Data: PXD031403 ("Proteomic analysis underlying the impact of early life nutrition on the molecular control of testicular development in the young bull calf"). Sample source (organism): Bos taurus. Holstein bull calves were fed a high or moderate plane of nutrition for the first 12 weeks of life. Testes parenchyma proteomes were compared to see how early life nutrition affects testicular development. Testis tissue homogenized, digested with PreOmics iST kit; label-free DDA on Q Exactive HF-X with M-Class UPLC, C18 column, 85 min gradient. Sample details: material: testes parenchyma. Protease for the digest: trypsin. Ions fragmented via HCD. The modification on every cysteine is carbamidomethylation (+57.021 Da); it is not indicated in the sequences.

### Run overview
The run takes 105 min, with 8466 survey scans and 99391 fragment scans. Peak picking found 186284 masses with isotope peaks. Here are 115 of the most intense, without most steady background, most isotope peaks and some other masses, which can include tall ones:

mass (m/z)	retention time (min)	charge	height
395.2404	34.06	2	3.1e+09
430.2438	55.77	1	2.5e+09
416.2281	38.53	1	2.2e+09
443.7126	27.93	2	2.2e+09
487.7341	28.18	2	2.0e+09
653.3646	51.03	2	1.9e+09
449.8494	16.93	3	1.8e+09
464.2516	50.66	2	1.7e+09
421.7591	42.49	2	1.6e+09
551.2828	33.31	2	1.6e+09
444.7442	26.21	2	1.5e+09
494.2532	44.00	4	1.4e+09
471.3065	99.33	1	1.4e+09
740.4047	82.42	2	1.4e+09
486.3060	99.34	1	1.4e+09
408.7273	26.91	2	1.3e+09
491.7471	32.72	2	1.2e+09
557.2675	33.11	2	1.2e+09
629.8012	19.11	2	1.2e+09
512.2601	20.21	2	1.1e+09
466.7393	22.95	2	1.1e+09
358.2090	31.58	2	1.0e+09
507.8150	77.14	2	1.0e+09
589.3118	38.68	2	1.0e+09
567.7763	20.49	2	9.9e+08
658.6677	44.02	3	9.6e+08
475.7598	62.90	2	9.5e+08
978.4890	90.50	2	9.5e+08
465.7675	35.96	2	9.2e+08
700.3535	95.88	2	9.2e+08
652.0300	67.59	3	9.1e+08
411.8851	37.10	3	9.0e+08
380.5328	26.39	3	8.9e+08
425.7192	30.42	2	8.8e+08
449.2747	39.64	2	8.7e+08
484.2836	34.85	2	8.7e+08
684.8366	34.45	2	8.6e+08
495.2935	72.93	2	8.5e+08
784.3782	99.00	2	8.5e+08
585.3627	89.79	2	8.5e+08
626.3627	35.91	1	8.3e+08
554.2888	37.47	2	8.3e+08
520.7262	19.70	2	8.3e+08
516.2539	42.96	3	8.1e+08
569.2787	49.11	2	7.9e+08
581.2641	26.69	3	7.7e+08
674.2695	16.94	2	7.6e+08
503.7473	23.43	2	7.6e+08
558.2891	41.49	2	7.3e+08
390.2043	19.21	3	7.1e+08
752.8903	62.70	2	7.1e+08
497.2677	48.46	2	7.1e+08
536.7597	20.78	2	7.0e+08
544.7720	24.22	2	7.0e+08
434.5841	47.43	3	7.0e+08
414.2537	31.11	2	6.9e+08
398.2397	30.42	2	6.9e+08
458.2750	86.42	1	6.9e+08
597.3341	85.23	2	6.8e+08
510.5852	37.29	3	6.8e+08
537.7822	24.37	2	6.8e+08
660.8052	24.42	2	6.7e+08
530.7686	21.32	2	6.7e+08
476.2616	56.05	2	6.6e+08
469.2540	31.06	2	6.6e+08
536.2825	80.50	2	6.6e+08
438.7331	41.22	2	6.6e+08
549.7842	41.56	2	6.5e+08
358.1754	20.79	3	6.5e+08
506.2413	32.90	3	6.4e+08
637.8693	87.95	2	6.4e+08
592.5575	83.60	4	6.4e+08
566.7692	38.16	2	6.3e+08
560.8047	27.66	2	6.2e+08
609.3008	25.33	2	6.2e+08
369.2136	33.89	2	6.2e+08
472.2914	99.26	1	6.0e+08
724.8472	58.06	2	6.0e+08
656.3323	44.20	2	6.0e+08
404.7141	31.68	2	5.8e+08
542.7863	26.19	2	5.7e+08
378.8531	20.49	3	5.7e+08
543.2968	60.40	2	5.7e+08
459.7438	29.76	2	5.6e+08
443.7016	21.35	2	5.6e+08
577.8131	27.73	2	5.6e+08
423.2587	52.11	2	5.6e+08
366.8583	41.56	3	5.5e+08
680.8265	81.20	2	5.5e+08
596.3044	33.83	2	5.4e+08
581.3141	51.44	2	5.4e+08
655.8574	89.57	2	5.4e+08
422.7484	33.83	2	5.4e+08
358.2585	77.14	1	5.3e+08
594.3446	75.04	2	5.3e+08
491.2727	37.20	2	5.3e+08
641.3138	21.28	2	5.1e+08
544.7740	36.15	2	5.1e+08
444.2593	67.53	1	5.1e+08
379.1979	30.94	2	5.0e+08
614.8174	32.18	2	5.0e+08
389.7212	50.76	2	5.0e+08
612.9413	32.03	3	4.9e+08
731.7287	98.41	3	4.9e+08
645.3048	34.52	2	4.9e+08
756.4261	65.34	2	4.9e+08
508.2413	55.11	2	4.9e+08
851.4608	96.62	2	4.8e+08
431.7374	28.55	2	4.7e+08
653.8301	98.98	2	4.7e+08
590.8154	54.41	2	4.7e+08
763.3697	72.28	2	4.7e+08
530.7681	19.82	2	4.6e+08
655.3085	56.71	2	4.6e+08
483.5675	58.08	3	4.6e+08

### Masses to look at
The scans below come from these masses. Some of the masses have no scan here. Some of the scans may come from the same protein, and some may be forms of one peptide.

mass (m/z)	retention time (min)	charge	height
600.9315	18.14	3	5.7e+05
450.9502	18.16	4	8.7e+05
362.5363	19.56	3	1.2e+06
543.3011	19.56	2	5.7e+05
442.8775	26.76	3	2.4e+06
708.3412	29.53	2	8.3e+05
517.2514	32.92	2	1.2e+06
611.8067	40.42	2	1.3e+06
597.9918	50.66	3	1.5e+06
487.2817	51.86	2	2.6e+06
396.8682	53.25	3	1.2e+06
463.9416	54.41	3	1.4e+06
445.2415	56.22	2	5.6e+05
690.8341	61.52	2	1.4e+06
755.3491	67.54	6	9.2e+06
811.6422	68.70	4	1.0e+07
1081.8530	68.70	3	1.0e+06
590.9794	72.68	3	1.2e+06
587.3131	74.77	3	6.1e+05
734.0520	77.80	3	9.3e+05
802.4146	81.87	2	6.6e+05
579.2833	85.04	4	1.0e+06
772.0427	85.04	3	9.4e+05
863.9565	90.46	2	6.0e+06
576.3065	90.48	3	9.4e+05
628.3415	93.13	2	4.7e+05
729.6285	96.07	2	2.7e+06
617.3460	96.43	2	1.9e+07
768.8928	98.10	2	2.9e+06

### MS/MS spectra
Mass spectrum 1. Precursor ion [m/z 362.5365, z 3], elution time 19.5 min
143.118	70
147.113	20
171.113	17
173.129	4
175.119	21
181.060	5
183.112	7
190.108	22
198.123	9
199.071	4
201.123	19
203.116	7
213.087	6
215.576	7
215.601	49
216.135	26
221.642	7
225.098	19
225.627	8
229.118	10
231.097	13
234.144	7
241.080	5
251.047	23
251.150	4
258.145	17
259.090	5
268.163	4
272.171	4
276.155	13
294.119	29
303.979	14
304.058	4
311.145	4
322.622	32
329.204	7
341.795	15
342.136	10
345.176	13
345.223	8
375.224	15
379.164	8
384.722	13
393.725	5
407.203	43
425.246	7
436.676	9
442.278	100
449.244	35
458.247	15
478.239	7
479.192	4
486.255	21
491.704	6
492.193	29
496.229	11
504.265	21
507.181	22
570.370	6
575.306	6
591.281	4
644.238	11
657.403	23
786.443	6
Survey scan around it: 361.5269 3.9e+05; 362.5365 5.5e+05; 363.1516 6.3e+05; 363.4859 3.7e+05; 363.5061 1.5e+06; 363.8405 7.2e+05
Peak identities:
| m/z | ion |
|---|---|
| 175.119 | y1 +R |
| 345.223 | y3 +GL |
| 442.278 | y4 +P |
| 221.642 | y4 2+ |
| 570.370 | y5 +K |
| 657.403 | y6 +S |
| 329.204 | y6 2+ |
| 786.443 | y7 +E |
| 393.725 | y7 2+ |
| 458.247 | y8 2+ +E |
| 171.113 | b2 +AV |
| 425.246 | y4-NH3 |
| 384.722 | y7-H2O 2+ |
| 449.244 | y8-H2O 2+ |
| 143.118 | a2 |
| 268.163 | int. PGL |
| 345.176 | int. ESK |
Leading candidate: AVEESKPGLR
Confidence in the match: near certain, 99%
From: Ribonuclease inhibitor (RNH1, A0AAA9SSX1)

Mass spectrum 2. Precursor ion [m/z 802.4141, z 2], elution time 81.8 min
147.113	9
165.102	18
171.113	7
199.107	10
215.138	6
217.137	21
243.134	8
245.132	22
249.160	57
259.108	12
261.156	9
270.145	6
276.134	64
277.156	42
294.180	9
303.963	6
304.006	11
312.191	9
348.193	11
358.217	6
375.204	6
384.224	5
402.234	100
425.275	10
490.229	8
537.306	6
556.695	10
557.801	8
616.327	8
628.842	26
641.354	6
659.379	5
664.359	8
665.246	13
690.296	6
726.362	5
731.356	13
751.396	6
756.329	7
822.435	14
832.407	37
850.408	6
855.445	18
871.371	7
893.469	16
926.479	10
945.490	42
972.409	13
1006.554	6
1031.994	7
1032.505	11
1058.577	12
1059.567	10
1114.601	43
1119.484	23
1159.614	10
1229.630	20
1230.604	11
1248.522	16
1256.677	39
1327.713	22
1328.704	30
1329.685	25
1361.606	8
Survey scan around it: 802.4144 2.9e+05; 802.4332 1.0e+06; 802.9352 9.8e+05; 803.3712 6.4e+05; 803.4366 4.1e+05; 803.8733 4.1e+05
Peak identities:
| m/z | ion |
|---|---|
| 147.113 | y1 +K |
| 1114.601 | y10 |
| 557.801 | y10 2+ |
| 1229.630 | y11 +D |
| 1328.704 | y12 +V |
| 276.134 | b2 +FQ |
| 375.204 | b3 +V |
| 490.229 | b4 +D |
| 259.108 | b2-NH3 |
Leading candidate: FQVDPSGEIIELEK
Confidence in the match: very likely, 90%
From: MYG1 exonuclease (MYG1, Q58DG1)
Probably mixed in: YIAPTILTDVDPGTK/2 at m/z 802.43, with b2 277.156, b3 348.193, y4 402.234, y6 616.327, b6 659.379, y7 731.356, y8 832.407, y9 945.490, y10 1058.577, y11 1159.614, y12 1256.677, y13 1327.713

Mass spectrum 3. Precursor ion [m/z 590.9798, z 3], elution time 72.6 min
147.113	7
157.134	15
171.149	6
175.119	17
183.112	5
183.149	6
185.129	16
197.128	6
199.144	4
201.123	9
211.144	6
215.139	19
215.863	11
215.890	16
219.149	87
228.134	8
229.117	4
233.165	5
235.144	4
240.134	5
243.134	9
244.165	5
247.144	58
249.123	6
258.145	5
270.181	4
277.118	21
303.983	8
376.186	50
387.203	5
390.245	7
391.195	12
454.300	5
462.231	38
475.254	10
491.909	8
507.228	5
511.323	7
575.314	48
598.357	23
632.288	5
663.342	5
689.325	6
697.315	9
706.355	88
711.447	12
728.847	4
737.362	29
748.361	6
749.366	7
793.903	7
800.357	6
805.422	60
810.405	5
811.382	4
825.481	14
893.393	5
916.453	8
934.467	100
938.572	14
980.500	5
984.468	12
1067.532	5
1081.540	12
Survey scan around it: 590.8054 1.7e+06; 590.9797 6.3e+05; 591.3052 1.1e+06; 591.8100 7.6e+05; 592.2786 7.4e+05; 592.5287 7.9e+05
Peak identities:
| m/z | ion |
|---|---|
| 147.113 | y1 +K |
| 390.245 | y3 +SR |
| 663.342 | y6 +GTD |
| 893.393 | y8 +DD |
| 632.288 | y11 2+ +ELQ |
| 737.362 | y13 2+ +PL |
| 491.909 | y13 3+ |
| 793.903 | y14 2+ +L |
| 185.129 | b2 +AL |
| 728.847 | y13-NH3 2+ |
| 157.134 | a2 |
Leading candidate: ALLPLELQDDGTDSRK
Confidence in the match: very likely, 90%
From: Vacuolar protein sorting-associated protein 72 homolog (VPS72, Q5E9F6)
Probably mixed in: VFEVMLATDR/2 at m/z 590.81, with y1 175.119, b2 247.144, b3 376.186, y3 391.195, y4 462.231, b4 475.254, y5 575.314, y6 706.355, y7 805.422, y8 934.467, y9 1081.540

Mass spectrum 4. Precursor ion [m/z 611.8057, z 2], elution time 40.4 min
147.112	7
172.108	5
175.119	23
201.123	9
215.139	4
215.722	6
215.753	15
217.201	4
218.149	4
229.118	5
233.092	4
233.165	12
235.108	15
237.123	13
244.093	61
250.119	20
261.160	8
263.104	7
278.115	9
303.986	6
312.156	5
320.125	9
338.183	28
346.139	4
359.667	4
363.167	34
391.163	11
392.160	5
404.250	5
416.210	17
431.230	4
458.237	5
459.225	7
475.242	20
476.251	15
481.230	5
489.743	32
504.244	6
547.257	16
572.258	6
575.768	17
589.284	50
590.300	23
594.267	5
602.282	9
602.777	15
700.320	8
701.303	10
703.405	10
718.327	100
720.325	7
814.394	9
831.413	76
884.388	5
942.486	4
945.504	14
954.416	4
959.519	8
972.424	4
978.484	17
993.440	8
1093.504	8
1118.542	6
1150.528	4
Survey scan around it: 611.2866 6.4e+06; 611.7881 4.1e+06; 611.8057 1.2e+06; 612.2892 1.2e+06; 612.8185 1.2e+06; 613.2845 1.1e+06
Peak identities:
| m/z | ion |
|---|---|
| 147.112 | y1 +K |
| 218.149 | y2 +A |
| 404.250 | y4 +SV |
| 703.405 | y7 +LAD |
| 945.504 | y9 +NQ |
| 278.115 | b2 +NY |
| 392.160 | b3 +N |
| 201.123 | y2-NH3 |
| 250.119 | a2 |
Leading candidate: NYNQLADSVAK
Confidence in the match: very likely, 90%
From: Laminin subunit alpha-2 (LAMA2, F1MMT2)

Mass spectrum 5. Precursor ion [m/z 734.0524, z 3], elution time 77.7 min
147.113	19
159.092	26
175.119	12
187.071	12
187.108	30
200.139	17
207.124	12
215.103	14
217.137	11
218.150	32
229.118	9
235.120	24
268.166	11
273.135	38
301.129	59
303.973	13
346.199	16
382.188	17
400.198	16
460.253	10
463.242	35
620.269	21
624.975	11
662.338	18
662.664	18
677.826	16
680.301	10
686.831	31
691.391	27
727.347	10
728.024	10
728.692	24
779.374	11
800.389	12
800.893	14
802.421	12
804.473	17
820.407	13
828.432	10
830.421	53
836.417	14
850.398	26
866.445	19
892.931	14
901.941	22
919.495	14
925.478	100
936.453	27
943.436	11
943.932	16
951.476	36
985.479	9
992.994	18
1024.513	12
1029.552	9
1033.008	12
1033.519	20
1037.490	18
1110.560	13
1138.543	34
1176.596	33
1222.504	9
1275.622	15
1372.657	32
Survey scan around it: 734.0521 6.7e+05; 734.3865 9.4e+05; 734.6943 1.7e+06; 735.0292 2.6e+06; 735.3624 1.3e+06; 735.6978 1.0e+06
Peak identities:
| m/z | ion |
|---|---|
| 147.113 | y1 +K |
| 828.432 | y7 |
| 925.478 | y8 +P |
| 463.242 | y8 2+ |
| 691.391 | b6 |
| 346.199 | b6 2+ |
| 804.473 | b7 +I |
| 919.495 | b8 +D |
| 460.253 | b8 2+ |
| 1176.596 | b11 +AGE |
| 1029.552 | b10-H2O |
| 680.301 | int. PSYNAF |
Leading candidate: HIIQQAIDAGEVPSYNAFVK
Confidence in the match: very likely, 90%
From: DnaJ homolog subfamily C member 9 (DNAJC9, A0A3Q1NAY5)
Probably mixed in: HYVYGPIPHTFEEEWVAK/3 at m/z 734.69, with y2 218.150, b2 301.129, b3 400.198, b7 830.421, y8 1037.490, y9 1138.543, y11 1372.657

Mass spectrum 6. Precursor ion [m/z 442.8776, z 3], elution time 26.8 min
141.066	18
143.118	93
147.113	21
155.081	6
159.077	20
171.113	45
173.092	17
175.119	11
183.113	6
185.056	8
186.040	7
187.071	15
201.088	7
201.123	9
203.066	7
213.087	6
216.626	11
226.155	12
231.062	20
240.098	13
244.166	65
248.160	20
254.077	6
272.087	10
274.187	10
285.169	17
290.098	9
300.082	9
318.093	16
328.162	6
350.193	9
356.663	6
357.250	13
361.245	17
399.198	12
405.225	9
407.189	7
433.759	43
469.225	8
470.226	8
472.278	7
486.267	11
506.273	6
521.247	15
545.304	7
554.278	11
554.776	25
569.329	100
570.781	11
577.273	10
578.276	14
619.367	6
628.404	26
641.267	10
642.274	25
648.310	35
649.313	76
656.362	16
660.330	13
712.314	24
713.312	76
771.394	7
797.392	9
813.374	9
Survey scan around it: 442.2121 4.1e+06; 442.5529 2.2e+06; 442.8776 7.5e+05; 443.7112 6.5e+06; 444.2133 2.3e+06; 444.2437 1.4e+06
Peak identities:
| m/z | ion |
|---|---|
| 147.113 | y1 +K |
| 244.166 | y2 +P |
| 356.663 | y6 2+ |
| 813.374 | y7 +T |
| 407.189 | y7 2+ |
| 521.247 | y9 2+ +DL |
| 570.781 | y10 2+ +V |
| 187.071 | b2 +GE |
| 226.155 | y2-H2O |
| 159.077 | a2 |
Leading candidate: GEVDLTHDSEPK
Confidence in the match: near certain, 99%
From: Nucleotide triphosphate diphosphatase NUDT15 (NUDT15, E1B7T3)
Probably mixed in: DDSPDLPK/2 at m/z 443.71, with b2 231.062, b3 318.093, y3 357.250, y4 472.278, y5 569.329, y6 656.362, y7 771.394

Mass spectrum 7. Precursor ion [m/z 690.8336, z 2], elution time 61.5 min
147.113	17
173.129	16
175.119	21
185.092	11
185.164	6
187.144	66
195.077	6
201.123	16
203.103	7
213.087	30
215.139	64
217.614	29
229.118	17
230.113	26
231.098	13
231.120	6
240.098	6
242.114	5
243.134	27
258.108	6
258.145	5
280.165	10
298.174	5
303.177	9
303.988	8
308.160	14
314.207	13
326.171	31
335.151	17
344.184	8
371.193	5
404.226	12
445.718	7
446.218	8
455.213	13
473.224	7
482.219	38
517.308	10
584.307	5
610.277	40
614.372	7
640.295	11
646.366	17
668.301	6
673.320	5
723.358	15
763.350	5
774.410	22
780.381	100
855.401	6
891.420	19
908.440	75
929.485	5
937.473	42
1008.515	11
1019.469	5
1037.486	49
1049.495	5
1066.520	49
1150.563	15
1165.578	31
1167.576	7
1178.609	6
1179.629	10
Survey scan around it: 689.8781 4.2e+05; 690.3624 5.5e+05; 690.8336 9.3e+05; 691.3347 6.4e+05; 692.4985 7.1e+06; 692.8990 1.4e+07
Peak identities:
| m/z | ion |
|---|---|
| 175.119 | y1 +R |
| 335.151 | y2 +C |
| 482.219 | y3 +F |
| 610.277 | y4 +Q |
| 723.358 | y5 +L |
| 780.381 | y6 +G |
| 908.440 | y7 +Q |
| 1037.486 | y8 +E |
| 1150.563 | y9 +L |
| 231.098 | b2 +ET |
| 344.184 | b3 +L |
| 473.224 | b4 +E |
| 763.350 | y6-NH3 |
| 891.420 | y7-NH3 |
| 1019.469 | y8-H2O |
| 213.087 | b2-H2O |
| 326.171 | b3-H2O |
| 455.213 | b4-H2O |
| 640.295 | b6-H2O |
| 203.103 | a2 |
| 187.144 | int. TL-CO |
| 215.139 | int. TL |
| 230.113 | int. EQ-CO |
| 240.098 | int. EQ-H2O |
| 243.134 | int. LE |
| 258.108 | int. EQ |
| 371.193 | int. LEQ |
Leading candidate: ETLEQGLQFCR
Confidence in the match: near certain, 99%
From: Lanosterol synthase (LSS, P84466)

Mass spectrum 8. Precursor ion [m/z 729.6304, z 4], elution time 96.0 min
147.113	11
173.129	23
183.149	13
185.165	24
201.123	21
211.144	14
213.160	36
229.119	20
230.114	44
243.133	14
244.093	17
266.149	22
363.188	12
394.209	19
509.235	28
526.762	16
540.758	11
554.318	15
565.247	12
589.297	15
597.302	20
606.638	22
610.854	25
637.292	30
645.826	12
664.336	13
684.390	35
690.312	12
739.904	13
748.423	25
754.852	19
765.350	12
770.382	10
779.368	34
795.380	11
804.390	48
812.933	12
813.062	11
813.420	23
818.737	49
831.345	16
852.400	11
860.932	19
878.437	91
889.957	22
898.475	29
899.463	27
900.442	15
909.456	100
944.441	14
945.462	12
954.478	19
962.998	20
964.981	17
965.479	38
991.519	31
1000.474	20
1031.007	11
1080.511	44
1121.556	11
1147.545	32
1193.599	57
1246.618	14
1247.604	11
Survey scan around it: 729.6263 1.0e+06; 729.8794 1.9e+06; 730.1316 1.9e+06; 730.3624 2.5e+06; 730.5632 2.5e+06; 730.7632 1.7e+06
Peak identities: none
Leading candidate: unidentified

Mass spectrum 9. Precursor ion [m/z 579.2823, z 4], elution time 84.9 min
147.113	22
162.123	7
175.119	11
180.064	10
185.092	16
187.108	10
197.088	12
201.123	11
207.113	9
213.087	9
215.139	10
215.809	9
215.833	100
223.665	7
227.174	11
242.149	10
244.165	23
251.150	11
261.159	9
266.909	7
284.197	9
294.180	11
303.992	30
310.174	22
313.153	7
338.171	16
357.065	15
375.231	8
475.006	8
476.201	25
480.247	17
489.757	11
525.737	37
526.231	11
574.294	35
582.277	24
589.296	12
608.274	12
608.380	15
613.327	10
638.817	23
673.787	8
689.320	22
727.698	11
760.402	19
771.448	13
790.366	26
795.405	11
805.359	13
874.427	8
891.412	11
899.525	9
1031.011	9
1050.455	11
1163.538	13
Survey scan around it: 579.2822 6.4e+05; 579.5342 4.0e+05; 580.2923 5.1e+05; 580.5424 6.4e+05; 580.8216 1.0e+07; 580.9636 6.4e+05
Peak identities:
| m/z | ion |
|---|---|
| 175.119 | y1 +R |
| 574.294 | y5 |
| 689.320 | y6 +D |
| 790.366 | y7 +T |
| 891.412 | y8 +T |
| 476.201 | b8 2+ |
| 1050.455 | b9 +V |
| 525.737 | b9 2+ |
| 1163.538 | b10 +L |
| 582.277 | b10 2+ |
| 638.817 | b11 2+ +L |
Leading candidate: FHDHLGEDVLLFTTDGVNER
Confidence in the match: very likely, 90%
From: Beta-galactosidase (GLB1, Q58D55)

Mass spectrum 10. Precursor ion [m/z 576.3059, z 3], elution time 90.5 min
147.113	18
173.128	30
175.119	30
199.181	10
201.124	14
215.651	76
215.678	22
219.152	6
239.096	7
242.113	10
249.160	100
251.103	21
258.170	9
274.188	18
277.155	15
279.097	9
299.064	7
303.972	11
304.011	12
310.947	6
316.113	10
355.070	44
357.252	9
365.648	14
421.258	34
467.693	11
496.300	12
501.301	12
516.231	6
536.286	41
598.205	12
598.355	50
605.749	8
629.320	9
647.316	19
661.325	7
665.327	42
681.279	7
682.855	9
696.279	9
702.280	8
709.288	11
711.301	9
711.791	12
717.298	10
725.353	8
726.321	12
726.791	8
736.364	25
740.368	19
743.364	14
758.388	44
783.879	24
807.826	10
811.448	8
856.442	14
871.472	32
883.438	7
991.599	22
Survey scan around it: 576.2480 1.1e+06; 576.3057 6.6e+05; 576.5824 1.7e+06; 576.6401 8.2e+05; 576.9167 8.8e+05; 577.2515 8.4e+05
Peak identities:
| m/z | ion |
|---|---|
| 147.113 | y1 +K |
| 357.252 | y3 +PI |
| 501.301 | y5 +SG |
| 598.355 | y6 +P |
| 758.388 | y7 +C |
| 871.472 | y8 +L |
| 201.124 | b2 +TV |
| 516.231 | b5 +EDA |
| 629.320 | b6 +L |
| 743.364 | b7 +N |
| 856.442 | b8 +I |
| 740.368 | y7-H2O |
| 725.353 | b7-H2O |
| 173.128 | a2 |
| 242.113 | int. PSG |
| 316.113 | int. EDA |
Leading candidate: TVEDALNILCPSGPIK
Confidence in the match: near certain, 99%
From: Beta-galactosidase (GLB1, Q58D55)

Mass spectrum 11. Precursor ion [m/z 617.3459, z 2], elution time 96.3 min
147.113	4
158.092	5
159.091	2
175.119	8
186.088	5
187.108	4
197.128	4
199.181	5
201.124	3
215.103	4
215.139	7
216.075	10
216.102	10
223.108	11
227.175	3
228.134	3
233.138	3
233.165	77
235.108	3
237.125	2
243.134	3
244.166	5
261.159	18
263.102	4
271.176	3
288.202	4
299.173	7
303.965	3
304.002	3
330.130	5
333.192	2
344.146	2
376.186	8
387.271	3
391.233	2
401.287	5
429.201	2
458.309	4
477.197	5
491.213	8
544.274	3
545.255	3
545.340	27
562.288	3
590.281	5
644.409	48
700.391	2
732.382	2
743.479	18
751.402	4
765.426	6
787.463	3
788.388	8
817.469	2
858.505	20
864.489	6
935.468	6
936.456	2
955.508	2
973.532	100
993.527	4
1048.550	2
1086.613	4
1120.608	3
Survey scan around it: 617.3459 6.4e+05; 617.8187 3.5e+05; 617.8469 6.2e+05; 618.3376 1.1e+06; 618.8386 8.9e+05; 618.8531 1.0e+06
Peak identities:
| m/z | ion |
|---|---|
| 175.119 | y1 +R |
| 288.202 | y2 +L |
| 387.271 | y3 +V |
| 458.309 | y4 +A |
| 545.340 | y5 +S |
| 644.409 | y6 +V |
| 743.479 | y7 +V |
| 858.505 | y8 +D |
| 973.532 | y9 +D |
| 1086.613 | y10 +I |
| 261.159 | b2 +FI |
| 376.186 | b3 +D |
| 491.213 | b4 +D |
| 590.281 | b5 +V |
| 158.092 | y1-NH3 |
| 271.176 | y2-NH3 |
| 233.165 | a2 |
| 562.288 | a5 |
| 187.108 | int. VS |
| 215.103 | int. DV |
| 330.130 | int. DDV |
| 344.146 | int. IDD |
| 429.201 | int. DDVV |
Leading candidate: FIDDVVSAVLR
Confidence in the match: near certain, 99%
From: Prenylcysteine oxidase 1-like (PCYOX1L, Q0P5H1)

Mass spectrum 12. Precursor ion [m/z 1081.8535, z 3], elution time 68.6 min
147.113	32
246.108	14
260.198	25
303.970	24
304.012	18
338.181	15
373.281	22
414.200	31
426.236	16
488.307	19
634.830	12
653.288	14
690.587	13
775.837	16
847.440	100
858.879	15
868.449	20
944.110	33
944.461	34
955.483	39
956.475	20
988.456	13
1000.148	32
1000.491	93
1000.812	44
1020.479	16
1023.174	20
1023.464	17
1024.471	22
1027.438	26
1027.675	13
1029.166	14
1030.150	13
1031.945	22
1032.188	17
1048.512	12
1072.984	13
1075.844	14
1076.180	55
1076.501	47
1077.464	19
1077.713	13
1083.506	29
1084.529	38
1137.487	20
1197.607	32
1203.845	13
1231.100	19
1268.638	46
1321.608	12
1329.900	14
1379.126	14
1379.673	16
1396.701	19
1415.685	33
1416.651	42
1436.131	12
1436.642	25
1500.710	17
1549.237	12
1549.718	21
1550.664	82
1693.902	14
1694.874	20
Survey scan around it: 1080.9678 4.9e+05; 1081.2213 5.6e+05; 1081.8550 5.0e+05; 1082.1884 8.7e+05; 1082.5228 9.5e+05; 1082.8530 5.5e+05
Peak identities:
| m/z | ion |
|---|---|
| 147.113 | y1 +K |
| 260.198 | y2 +L |
| 373.281 | y3 +I |
| 488.307 | y4 +D |
| 868.449 | y7 +HQD |
| 955.483 | y8 +S |
| 1084.529 | y9 +E |
| 1197.607 | y10 +L |
| 1268.638 | y11 +A |
| 634.830 | y11 2+ |
| 1396.701 | y12 +Q |
| 1693.902 | y15 +PSL |
| 847.440 | y15 2+ |
| 1048.512 | y19 2+ |
| 1415.685 | y26 2+ |
| 1000.148 | y28 3+ +PA |
| 1029.166 | y29 3+ +S |
| 246.108 | b3 +TGS |
| 414.200 | b5 +PA |
| 1020.479 | b11 |
| 1550.664 | b16 |
| 775.837 | b16 2+ |
| 988.456 | b20 2+ |
| 1436.131 | b28 2+ |
| 1549.237 | b30 2+ +IL |
| 1379.673 | y12-NH3 |
| 858.879 | b18-H2O 2+ |
| 1075.844 | parent-H2O 3+ |
| 1076.180 | parent-NH3 3+ |
| 426.236 | int. PSLQ |
| 1000.491 | y28 3+ 13C |
| 1436.642 | b28 2+ 13C |
Leading candidate: TGSPAPSADHVQEASDPSLQALESHQDDILK
Confidence in the match: near certain, 99%
From: Aminoacyl tRNA synthase complex-interacting multifunctional protein 2 (AIMP2, Q0II26)

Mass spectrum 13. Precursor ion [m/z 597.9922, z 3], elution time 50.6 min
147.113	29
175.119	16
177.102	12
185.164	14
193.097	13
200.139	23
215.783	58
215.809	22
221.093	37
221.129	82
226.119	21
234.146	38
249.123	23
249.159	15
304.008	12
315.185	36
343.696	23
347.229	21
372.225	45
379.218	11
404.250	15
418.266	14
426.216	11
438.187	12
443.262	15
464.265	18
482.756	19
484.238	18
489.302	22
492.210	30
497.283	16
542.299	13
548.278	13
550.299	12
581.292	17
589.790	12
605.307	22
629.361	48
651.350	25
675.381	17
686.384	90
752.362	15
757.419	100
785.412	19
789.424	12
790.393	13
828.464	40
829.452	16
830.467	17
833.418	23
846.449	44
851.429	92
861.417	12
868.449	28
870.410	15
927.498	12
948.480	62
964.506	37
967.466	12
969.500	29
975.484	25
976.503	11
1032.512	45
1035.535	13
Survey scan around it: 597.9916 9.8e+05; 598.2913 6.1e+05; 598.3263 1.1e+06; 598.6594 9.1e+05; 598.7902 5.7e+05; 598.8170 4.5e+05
Peak identities:
| m/z | ion |
|---|---|
| 147.113 | y1 +K |
| 347.229 | y3 +SL |
| 404.250 | y4 +G |
| 629.361 | y6 +PQ |
| 315.185 | y6 2+ |
| 686.384 | y7 +G |
| 343.696 | y7 2+ |
| 757.419 | y8 +A |
| 379.218 | y8 2+ |
| 828.464 | y9 +A |
| 550.299 | b5 |
| 851.429 | b8 +ATE |
| 426.216 | b8 2+ |
| 964.506 | b9 +L |
| 482.756 | b9 2+ |
| 1035.535 | b10 +A |
| 833.418 | b8-H2O |
| 185.164 | a2 |
| 226.119 | int. AGP |
Leading candidate: VLAHEATELAAGPQGSLK
Confidence in the match: near certain, 99%
From: Laminin subunit alpha-2 (LAMA2, F1MMT2)

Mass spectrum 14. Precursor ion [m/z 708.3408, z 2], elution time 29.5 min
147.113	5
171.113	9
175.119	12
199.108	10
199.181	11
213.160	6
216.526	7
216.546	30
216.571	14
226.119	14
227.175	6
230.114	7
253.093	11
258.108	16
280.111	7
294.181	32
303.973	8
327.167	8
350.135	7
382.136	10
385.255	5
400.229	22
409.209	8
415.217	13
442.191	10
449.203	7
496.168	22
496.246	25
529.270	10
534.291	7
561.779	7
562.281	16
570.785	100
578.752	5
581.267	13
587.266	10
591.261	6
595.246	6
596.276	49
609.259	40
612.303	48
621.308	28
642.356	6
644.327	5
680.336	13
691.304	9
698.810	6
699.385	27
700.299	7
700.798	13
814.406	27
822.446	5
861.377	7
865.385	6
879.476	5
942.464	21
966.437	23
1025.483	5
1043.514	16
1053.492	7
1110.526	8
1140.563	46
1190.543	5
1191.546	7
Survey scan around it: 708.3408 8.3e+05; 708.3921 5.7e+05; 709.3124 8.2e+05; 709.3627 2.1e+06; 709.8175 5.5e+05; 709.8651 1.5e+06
Peak identities:
| m/z | ion |
|---|---|
| 175.119 | y1 +R |
| 400.229 | y4 +GPA |
| 529.270 | y5 +E |
| 642.356 | y6 +L |
| 699.385 | y7 +G |
| 814.406 | y8 +D |
| 942.464 | y9 +Q |
| 1043.514 | y10 +T |
| 1140.563 | y11 +P |
| 570.785 | y11 2+ |
| 621.308 | y12 2+ +T |
| 561.779 | y11-H2O 2+ |
| 562.281 | y11-NH3 2+ |
| 612.303 | y12-H2O 2+ |
| 258.108 | b3-H2O |
| 171.113 | int. GL |
| 199.108 | int. TP |
| 226.119 | int. GPA |
| 230.114 | int. TQ |
| 327.167 | int. PTQ |
| 442.191 | int. PTQD |
Leading candidate: SSTPTQDGLEGPAR
Confidence in the match: near certain, 99%
From: Peptide deformylase (PDF, F1N5S7)

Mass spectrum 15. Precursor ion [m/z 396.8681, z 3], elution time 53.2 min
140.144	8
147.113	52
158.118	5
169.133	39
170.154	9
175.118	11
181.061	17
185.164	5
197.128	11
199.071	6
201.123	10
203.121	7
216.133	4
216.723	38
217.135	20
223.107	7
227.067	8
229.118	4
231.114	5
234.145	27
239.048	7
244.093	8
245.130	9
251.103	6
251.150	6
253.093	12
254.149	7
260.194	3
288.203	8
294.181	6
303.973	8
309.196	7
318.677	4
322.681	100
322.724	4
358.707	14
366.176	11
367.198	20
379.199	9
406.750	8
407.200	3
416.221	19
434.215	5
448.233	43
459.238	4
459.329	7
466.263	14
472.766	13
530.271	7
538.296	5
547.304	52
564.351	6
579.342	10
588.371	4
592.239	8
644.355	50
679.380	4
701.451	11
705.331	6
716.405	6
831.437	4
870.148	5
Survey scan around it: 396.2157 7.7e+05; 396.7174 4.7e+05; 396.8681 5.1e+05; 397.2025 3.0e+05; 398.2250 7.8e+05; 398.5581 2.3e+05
Peak identities:
| m/z | ion |
|---|---|
| 147.113 | y1 +K |
| 367.198 | y3 +GY |
| 466.263 | y4 +V |
| 579.342 | y5 +L |
| 716.405 | y6 +H |
| 358.707 | y6 2+ |
| 831.437 | y7 +D |
| 416.221 | y7 2+ |
| 472.766 | y8 2+ +L |
| 530.271 | y9 2+ +D |
| 227.067 | b2-H2O |
| 592.239 | b5-H2O |
| 705.331 | b6-H2O |
| 366.176 | int. LDH |
Leading candidate: EDLDHLVGYK
Confidence in the match: near certain, 99%
From: Nucleotide triphosphate diphosphatase NUDT15 (NUDT15, E1B7T3)

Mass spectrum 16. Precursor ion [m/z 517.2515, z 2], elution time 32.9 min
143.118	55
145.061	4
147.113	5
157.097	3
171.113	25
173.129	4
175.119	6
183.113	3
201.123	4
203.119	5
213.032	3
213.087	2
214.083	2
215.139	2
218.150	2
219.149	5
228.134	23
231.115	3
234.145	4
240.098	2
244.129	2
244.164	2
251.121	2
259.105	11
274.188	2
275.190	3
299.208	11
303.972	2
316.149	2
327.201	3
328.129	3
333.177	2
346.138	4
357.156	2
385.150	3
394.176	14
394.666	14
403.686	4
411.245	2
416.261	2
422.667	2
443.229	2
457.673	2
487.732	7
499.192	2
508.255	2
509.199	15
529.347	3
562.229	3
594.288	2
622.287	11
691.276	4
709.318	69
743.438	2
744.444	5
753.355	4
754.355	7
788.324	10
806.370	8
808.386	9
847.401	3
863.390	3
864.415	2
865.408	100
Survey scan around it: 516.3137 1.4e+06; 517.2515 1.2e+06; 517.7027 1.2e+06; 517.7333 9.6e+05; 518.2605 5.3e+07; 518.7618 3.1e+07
Peak identities:
| m/z | ion |
|---|---|
| 147.113 | y1 +K |
| 218.150 | y2 +A |
| 333.177 | y3 +D |
| 594.288 | y5 +FN |
| 709.318 | y6 +D |
| 806.370 | y7 +P |
| 403.686 | y7 2+ |
| 228.134 | b2 +LN |
| 201.123 | y2-NH3 |
| 316.149 | y3-NH3 |
Leading candidate: LNPDFNDAK
Confidence in the match: near certain, 99%
From: Protein arginine N-methyltransferase 9 (PRMT9, A5PJT3)

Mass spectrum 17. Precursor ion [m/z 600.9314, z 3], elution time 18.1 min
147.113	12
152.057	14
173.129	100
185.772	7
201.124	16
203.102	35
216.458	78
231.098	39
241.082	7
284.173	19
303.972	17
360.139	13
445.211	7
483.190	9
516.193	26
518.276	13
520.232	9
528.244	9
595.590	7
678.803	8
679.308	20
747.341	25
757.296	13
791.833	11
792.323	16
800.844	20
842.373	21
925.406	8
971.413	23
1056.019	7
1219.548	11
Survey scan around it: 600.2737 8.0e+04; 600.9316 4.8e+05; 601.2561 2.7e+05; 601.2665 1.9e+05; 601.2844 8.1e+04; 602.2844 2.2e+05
Peak identities:
| m/z | ion |
|---|---|
| 147.113 | y1 +K |
| 284.173 | y2 +H |
| 518.276 | y4 +AY |
| 747.341 | y6 +ND |
| 1219.548 | y10 |
| 678.803 | y11 2+ +H |
| 800.844 | y13 2+ +DE |
| 201.124 | b2 +SL |
| 925.406 | b8 |
| 791.833 | y13-H2O 2+ |
| 792.323 | y13-NH3 2+ |
| 173.129 | a2 |
| 483.190 | int. DEHT |
Leading candidate: SLDEHTNQENDAYHK
Confidence in the match: near certain, 99%
From: GTP-binding protein 10 (GTPBP10, Q3MHG6)

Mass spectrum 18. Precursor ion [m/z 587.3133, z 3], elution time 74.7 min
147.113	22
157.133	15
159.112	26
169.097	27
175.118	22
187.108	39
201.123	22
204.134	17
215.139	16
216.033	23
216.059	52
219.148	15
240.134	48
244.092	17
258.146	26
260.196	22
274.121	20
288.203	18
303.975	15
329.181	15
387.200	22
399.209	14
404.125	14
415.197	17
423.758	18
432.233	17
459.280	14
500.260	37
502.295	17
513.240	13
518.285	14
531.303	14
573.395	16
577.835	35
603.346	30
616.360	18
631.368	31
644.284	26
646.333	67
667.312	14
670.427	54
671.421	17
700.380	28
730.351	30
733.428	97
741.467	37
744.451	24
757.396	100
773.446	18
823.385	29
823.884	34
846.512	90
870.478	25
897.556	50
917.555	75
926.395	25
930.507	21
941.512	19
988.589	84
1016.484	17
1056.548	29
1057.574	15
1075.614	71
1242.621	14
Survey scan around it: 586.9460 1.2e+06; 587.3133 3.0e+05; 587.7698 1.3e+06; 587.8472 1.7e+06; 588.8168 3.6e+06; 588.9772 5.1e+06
Compared with scan 2, the neutral mass is about 156.10 Da heavier. Recurring here: scan 2's y1. Moved by the same mass: that scan's b2 to 432.233 (b3 here), b3 to 531.303 (b4 here), b4 to 646.333 (b5 here).
Peak identities:
| m/z | ion |
|---|---|
| 147.113 | y1 +K |
| 518.285 | y4 +ELE |
| 631.368 | y5 +I |
| 744.451 | y6 +I |
| 930.507 | y8 +GE |
| 432.233 | b3 +RFQ |
| 531.303 | b4 +V |
| 646.333 | b5 +D |
| 1016.484 | b9 |
| 258.146 | y2-H2O |
Leading candidate: RFQVDPSGEIIELEK
Confidence in the match: very likely, 90%
From: MYG1 exonuclease (MYG1, Q58DG1)
Probably mixed in: ICDQWDALGSLTHSR/3 at m/z 586.95, with y1 175.118, b2 274.121, y3 399.209, y4 500.260, y7 757.396, y8 870.478, y9 941.512, y10 1056.548, y11 1242.621

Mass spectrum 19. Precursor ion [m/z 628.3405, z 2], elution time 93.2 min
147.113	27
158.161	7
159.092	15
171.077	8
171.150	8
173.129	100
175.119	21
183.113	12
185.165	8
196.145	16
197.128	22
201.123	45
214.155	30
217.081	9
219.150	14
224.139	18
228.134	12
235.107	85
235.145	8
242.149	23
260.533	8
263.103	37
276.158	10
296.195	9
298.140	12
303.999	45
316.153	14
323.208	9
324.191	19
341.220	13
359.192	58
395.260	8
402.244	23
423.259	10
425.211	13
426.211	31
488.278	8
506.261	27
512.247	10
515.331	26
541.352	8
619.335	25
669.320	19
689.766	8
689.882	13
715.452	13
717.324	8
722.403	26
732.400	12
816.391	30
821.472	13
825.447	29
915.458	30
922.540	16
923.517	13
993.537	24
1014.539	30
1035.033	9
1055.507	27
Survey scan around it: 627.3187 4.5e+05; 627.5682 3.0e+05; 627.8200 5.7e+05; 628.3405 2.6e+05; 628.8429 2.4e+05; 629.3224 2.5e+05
Peak identities:
| m/z | ion |
|---|---|
| 147.113 | y1 +K |
| 359.192 | y3 +PD |
| 506.261 | y4 +F |
| 669.320 | y5 +Y |
| 816.391 | y6 +F |
| 915.458 | y7 +V |
| 1014.539 | y8 +V |
| 242.149 | b2 +QL |
| 341.220 | b3 +V |
| 224.139 | b2-H2O |
| 323.208 | b3-H2O |
| 324.191 | b3-NH3 |
| 423.259 | b4-NH3 |
| 732.400 | b6-H2O |
| 214.155 | a2 |
| 619.335 | parent-H2O 2+ |
Leading candidate: QLVVFYFPDK
Confidence in the match: near certain, 99%
From: Transmembrane protein 41A (TMEM41A, Q08D99)

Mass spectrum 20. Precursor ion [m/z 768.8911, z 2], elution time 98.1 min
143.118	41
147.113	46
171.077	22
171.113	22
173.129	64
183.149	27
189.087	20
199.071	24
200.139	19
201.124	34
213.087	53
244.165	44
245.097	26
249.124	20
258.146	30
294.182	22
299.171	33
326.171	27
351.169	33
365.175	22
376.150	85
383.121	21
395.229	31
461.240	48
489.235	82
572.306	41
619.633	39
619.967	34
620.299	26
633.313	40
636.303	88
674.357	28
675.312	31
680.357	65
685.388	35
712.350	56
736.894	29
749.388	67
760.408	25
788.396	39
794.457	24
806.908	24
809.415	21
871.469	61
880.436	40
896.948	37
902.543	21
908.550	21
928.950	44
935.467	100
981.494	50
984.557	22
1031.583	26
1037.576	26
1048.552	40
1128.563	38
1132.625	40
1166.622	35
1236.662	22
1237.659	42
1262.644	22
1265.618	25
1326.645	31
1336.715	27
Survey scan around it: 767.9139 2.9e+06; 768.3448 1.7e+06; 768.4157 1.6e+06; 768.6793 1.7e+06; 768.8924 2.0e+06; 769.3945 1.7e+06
Peak identities:
| m/z | ion |
|---|---|
| 147.113 | y1 +K |
| 351.169 | y3 +GM(ox) |
| 636.303 | y6 +GLD |
| 749.388 | y7 +L |
| 935.467 | y8 +W |
| 1048.552 | y9 +L |
| 1326.645 | y11 +DY |
| 712.350 | y12 2+ +P |
| 326.171 | b3 +IPD |
| 489.235 | b4 +Y |
| 788.396 | b6 +LW |
| 572.306 | y6-CH4SO |
| 685.388 | y7-CH4SO |
| 871.469 | y8-CH4SO |
| 984.557 | y9-CH4SO |
| 1262.644 | y11-CH4SO |
| 183.149 | a2 |
| 461.240 | a4 |
| 760.408 | a6 |
| 736.894 | parent-CH4SO 2+ |
| 376.150 | int. PDY |
| 675.312 | int. PDYLW |
Leading candidate: IPDYLWLGLDGM(ox)K
Confidence in the match: near certain, 99%
From: Lanosterol synthase (LSS, P84466)
Probably mixed in: ESDDPM(ox)AYIHFTAEGEVTFK/3 at m/z 768.35, with y2 294.182, y3 395.229, y6 680.357, y8 880.436, y9 981.494, y10 1128.563, y11 1265.618

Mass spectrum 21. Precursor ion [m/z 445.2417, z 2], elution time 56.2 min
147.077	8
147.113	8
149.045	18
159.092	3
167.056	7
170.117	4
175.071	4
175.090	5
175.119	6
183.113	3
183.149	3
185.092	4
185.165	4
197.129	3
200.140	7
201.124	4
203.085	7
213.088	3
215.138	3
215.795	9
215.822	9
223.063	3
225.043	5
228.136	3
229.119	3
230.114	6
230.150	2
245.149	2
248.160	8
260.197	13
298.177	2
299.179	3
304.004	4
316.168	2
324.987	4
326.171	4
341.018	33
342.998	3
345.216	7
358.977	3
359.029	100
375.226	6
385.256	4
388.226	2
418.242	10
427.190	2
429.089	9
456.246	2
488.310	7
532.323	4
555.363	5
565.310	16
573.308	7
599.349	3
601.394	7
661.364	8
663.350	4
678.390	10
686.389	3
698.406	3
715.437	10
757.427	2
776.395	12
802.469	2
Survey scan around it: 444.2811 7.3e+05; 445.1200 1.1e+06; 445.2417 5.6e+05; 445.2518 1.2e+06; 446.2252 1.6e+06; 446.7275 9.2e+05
Peak identities:
| m/z | ion |
|---|---|
| 175.119 | y1 +R |
| 385.256 | y3 +PI |
| 532.323 | y4 +F |
| 661.364 | y5 +E |
| 776.395 | y6 +D |
| 229.119 | b2 +ID |
| 201.124 | a2 |
Leading candidate: IDEFPIR
Confidence in the match: very likely, 90%
From: GRC5 (PHF2, A0AAA9SP28)
Probably mixed in: SSNLLDLK/2 at m/z 445.25, with y1 147.113, b2 175.071, y2 260.197, y3 375.226, y4 488.310, y5 601.394, y6 715.437, y7 802.469

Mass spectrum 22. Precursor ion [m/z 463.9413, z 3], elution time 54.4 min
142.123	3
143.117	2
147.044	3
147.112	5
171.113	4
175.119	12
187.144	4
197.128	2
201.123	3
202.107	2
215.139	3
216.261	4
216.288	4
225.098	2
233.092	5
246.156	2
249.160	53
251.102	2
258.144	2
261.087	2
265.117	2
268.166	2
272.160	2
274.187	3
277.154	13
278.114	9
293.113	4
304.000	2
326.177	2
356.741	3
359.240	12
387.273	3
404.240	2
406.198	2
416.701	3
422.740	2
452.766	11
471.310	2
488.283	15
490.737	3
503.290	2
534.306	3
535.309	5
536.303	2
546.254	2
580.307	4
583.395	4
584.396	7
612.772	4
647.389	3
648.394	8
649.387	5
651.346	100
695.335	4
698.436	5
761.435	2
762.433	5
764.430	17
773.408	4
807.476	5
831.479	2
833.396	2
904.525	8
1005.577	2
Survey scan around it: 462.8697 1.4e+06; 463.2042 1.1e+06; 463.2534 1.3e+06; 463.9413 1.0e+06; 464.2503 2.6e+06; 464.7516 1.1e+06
Peak identities:
| m/z | ion |
|---|---|
| 147.112 | y1 +K |
| 807.476 | y7 |
| 404.240 | y7 2+ |
| 904.525 | y8 +P |
| 452.766 | y8 2+ |
| 1005.577 | y9 +T |
| 503.290 | y9 2+ |
| 215.139 | b2 +IT |
| 258.144 | y2-H2O |
| 197.128 | b2-H2O |
| 268.166 | b3-H2O |
| 187.144 | a2 |
Leading candidate: ITAVTPPAHLIEK
Confidence in the match: very likely, 90%
From: Laminin subunit alpha-2 (LAMA2, F1MMT2)
Probably mixed in: YLYEIAR/2 at m/z 464.25, with y1 175.119, y2 246.156, b2 277.154, y3 359.240, y4 488.283, y5 651.346, y6 764.430

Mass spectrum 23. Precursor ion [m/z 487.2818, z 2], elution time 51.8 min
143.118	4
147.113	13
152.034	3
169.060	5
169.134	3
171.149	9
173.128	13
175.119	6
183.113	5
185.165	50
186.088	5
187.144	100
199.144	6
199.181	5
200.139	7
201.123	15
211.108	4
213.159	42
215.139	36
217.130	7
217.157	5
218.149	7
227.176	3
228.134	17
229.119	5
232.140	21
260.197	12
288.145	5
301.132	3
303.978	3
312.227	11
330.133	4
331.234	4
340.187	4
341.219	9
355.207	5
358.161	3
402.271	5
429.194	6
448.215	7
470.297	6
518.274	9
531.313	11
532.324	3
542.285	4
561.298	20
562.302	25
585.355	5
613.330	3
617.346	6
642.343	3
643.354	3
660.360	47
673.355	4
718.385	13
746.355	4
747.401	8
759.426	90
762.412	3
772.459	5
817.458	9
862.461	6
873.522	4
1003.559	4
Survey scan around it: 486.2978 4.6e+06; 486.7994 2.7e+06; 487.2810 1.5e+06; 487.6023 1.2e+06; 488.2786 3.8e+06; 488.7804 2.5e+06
Peak identities:
| m/z | ion |
|---|---|
| 147.113 | y1 +K |
| 218.149 | y2 +A |
| 331.234 | y3 +L |
| 402.271 | y4 +A |
| 531.313 | y5 +E |
| 660.360 | y6 +E |
| 759.426 | y7 +V |
| 215.139 | b2 +TL |
| 200.139 | y2-H2O |
| 201.123 | y2-NH3 |
| 642.343 | y6-H2O |
| 187.144 | a2 |
| 185.165 | int. LV-CO |
| 211.108 | int. VE-H2O |
| 213.159 | int. LV |
| 229.119 | int. VE |
| 358.161 | int. VEE |
Leading candidate: TLVEEALAK
Confidence in the match: near certain, 99%
From: MYG1 exonuclease (MYG1, Q58DG1)

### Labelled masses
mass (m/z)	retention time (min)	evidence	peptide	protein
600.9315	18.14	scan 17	SLDEHTNQENDAYHK	GTPBP10
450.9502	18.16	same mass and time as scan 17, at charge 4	SLDEHTNQENDAYHK	GTPBP10
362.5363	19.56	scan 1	AVEESKPGLR	RNH1
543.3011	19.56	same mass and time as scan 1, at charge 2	AVEESKPGLR	RNH1
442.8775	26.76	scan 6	GEVDLTHDSEPK	NUDT15
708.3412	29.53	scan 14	SSTPTQDGLEGPAR	PDF
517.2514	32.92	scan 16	LNPDFNDAK	PRMT9
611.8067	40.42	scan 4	NYNQLADSVAK	LAMA2
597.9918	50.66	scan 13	VLAHEATELAAGPQGSLK	LAMA2
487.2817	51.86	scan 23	TLVEEALAK	MYG1
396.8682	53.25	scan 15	EDLDHLVGYK	NUDT15
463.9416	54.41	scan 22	ITAVTPPAHLIEK	LAMA2
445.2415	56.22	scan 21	IDEFPIR	PHF2
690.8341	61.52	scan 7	ETLEQGLQFCR	LSS
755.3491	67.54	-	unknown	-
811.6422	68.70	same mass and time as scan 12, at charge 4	TGSPAPSADHVQEASDPSLQALESHQDDILK	AIMP2
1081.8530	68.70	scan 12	TGSPAPSADHVQEASDPSLQALESHQDDILK	AIMP2
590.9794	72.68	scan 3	ALLPLELQDDGTDSRK	VPS72
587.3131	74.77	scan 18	RFQVDPSGEIIELEK	MYG1
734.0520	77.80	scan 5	HIIQQAIDAGEVPSYNAFVK	DNAJC9
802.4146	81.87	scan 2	FQVDPSGEIIELEK	MYG1
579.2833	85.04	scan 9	FHDHLGEDVLLFTTDGVNER	GLB1
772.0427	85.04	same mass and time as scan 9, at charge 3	FHDHLGEDVLLFTTDGVNER	GLB1
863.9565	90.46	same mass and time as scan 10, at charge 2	TVEDALNILCPSGPIK	GLB1
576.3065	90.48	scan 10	TVEDALNILCPSGPIK	GLB1
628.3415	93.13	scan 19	QLVVFYFPDK	TMEM41A
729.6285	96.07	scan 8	unknown	-
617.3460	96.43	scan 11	FIDDVVSAVLR	PCYOX1L
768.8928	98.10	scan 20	IPDYLWLGLDGM(ox)K	LSS

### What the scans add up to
- Scans 2, 18 and 23: 3 peptides of MYG1 exonuclease (MYG1, Q58DG1). These scans cover residues 244-267 of its 381 residues.
- Scans 4, 13 and 22: 3 peptides of Laminin subunit alpha-2 (LAMA2, F1MMT2). These scans cover residues 1373-1385, 1953-1970 and 2074-2084 of its 3122 residues.
- Scans 6 and 15: 2 peptides of Nucleotide triphosphate diphosphatase NUDT15 (NUDT15, E1B7T3). These scans cover residues 99-110 and 151-160 of its 176 residues.
- Scans 7 and 20: 2 peptides of Lanosterol synthase (LSS, P84466). These scans cover residues 365-377 and 558-568 of its 732 residues.
- Scans 9 and 10: 2 peptides of Beta-galactosidase (GLB1, Q58D55). These scans cover residues 206-225 and 383-398 of its 653 residues.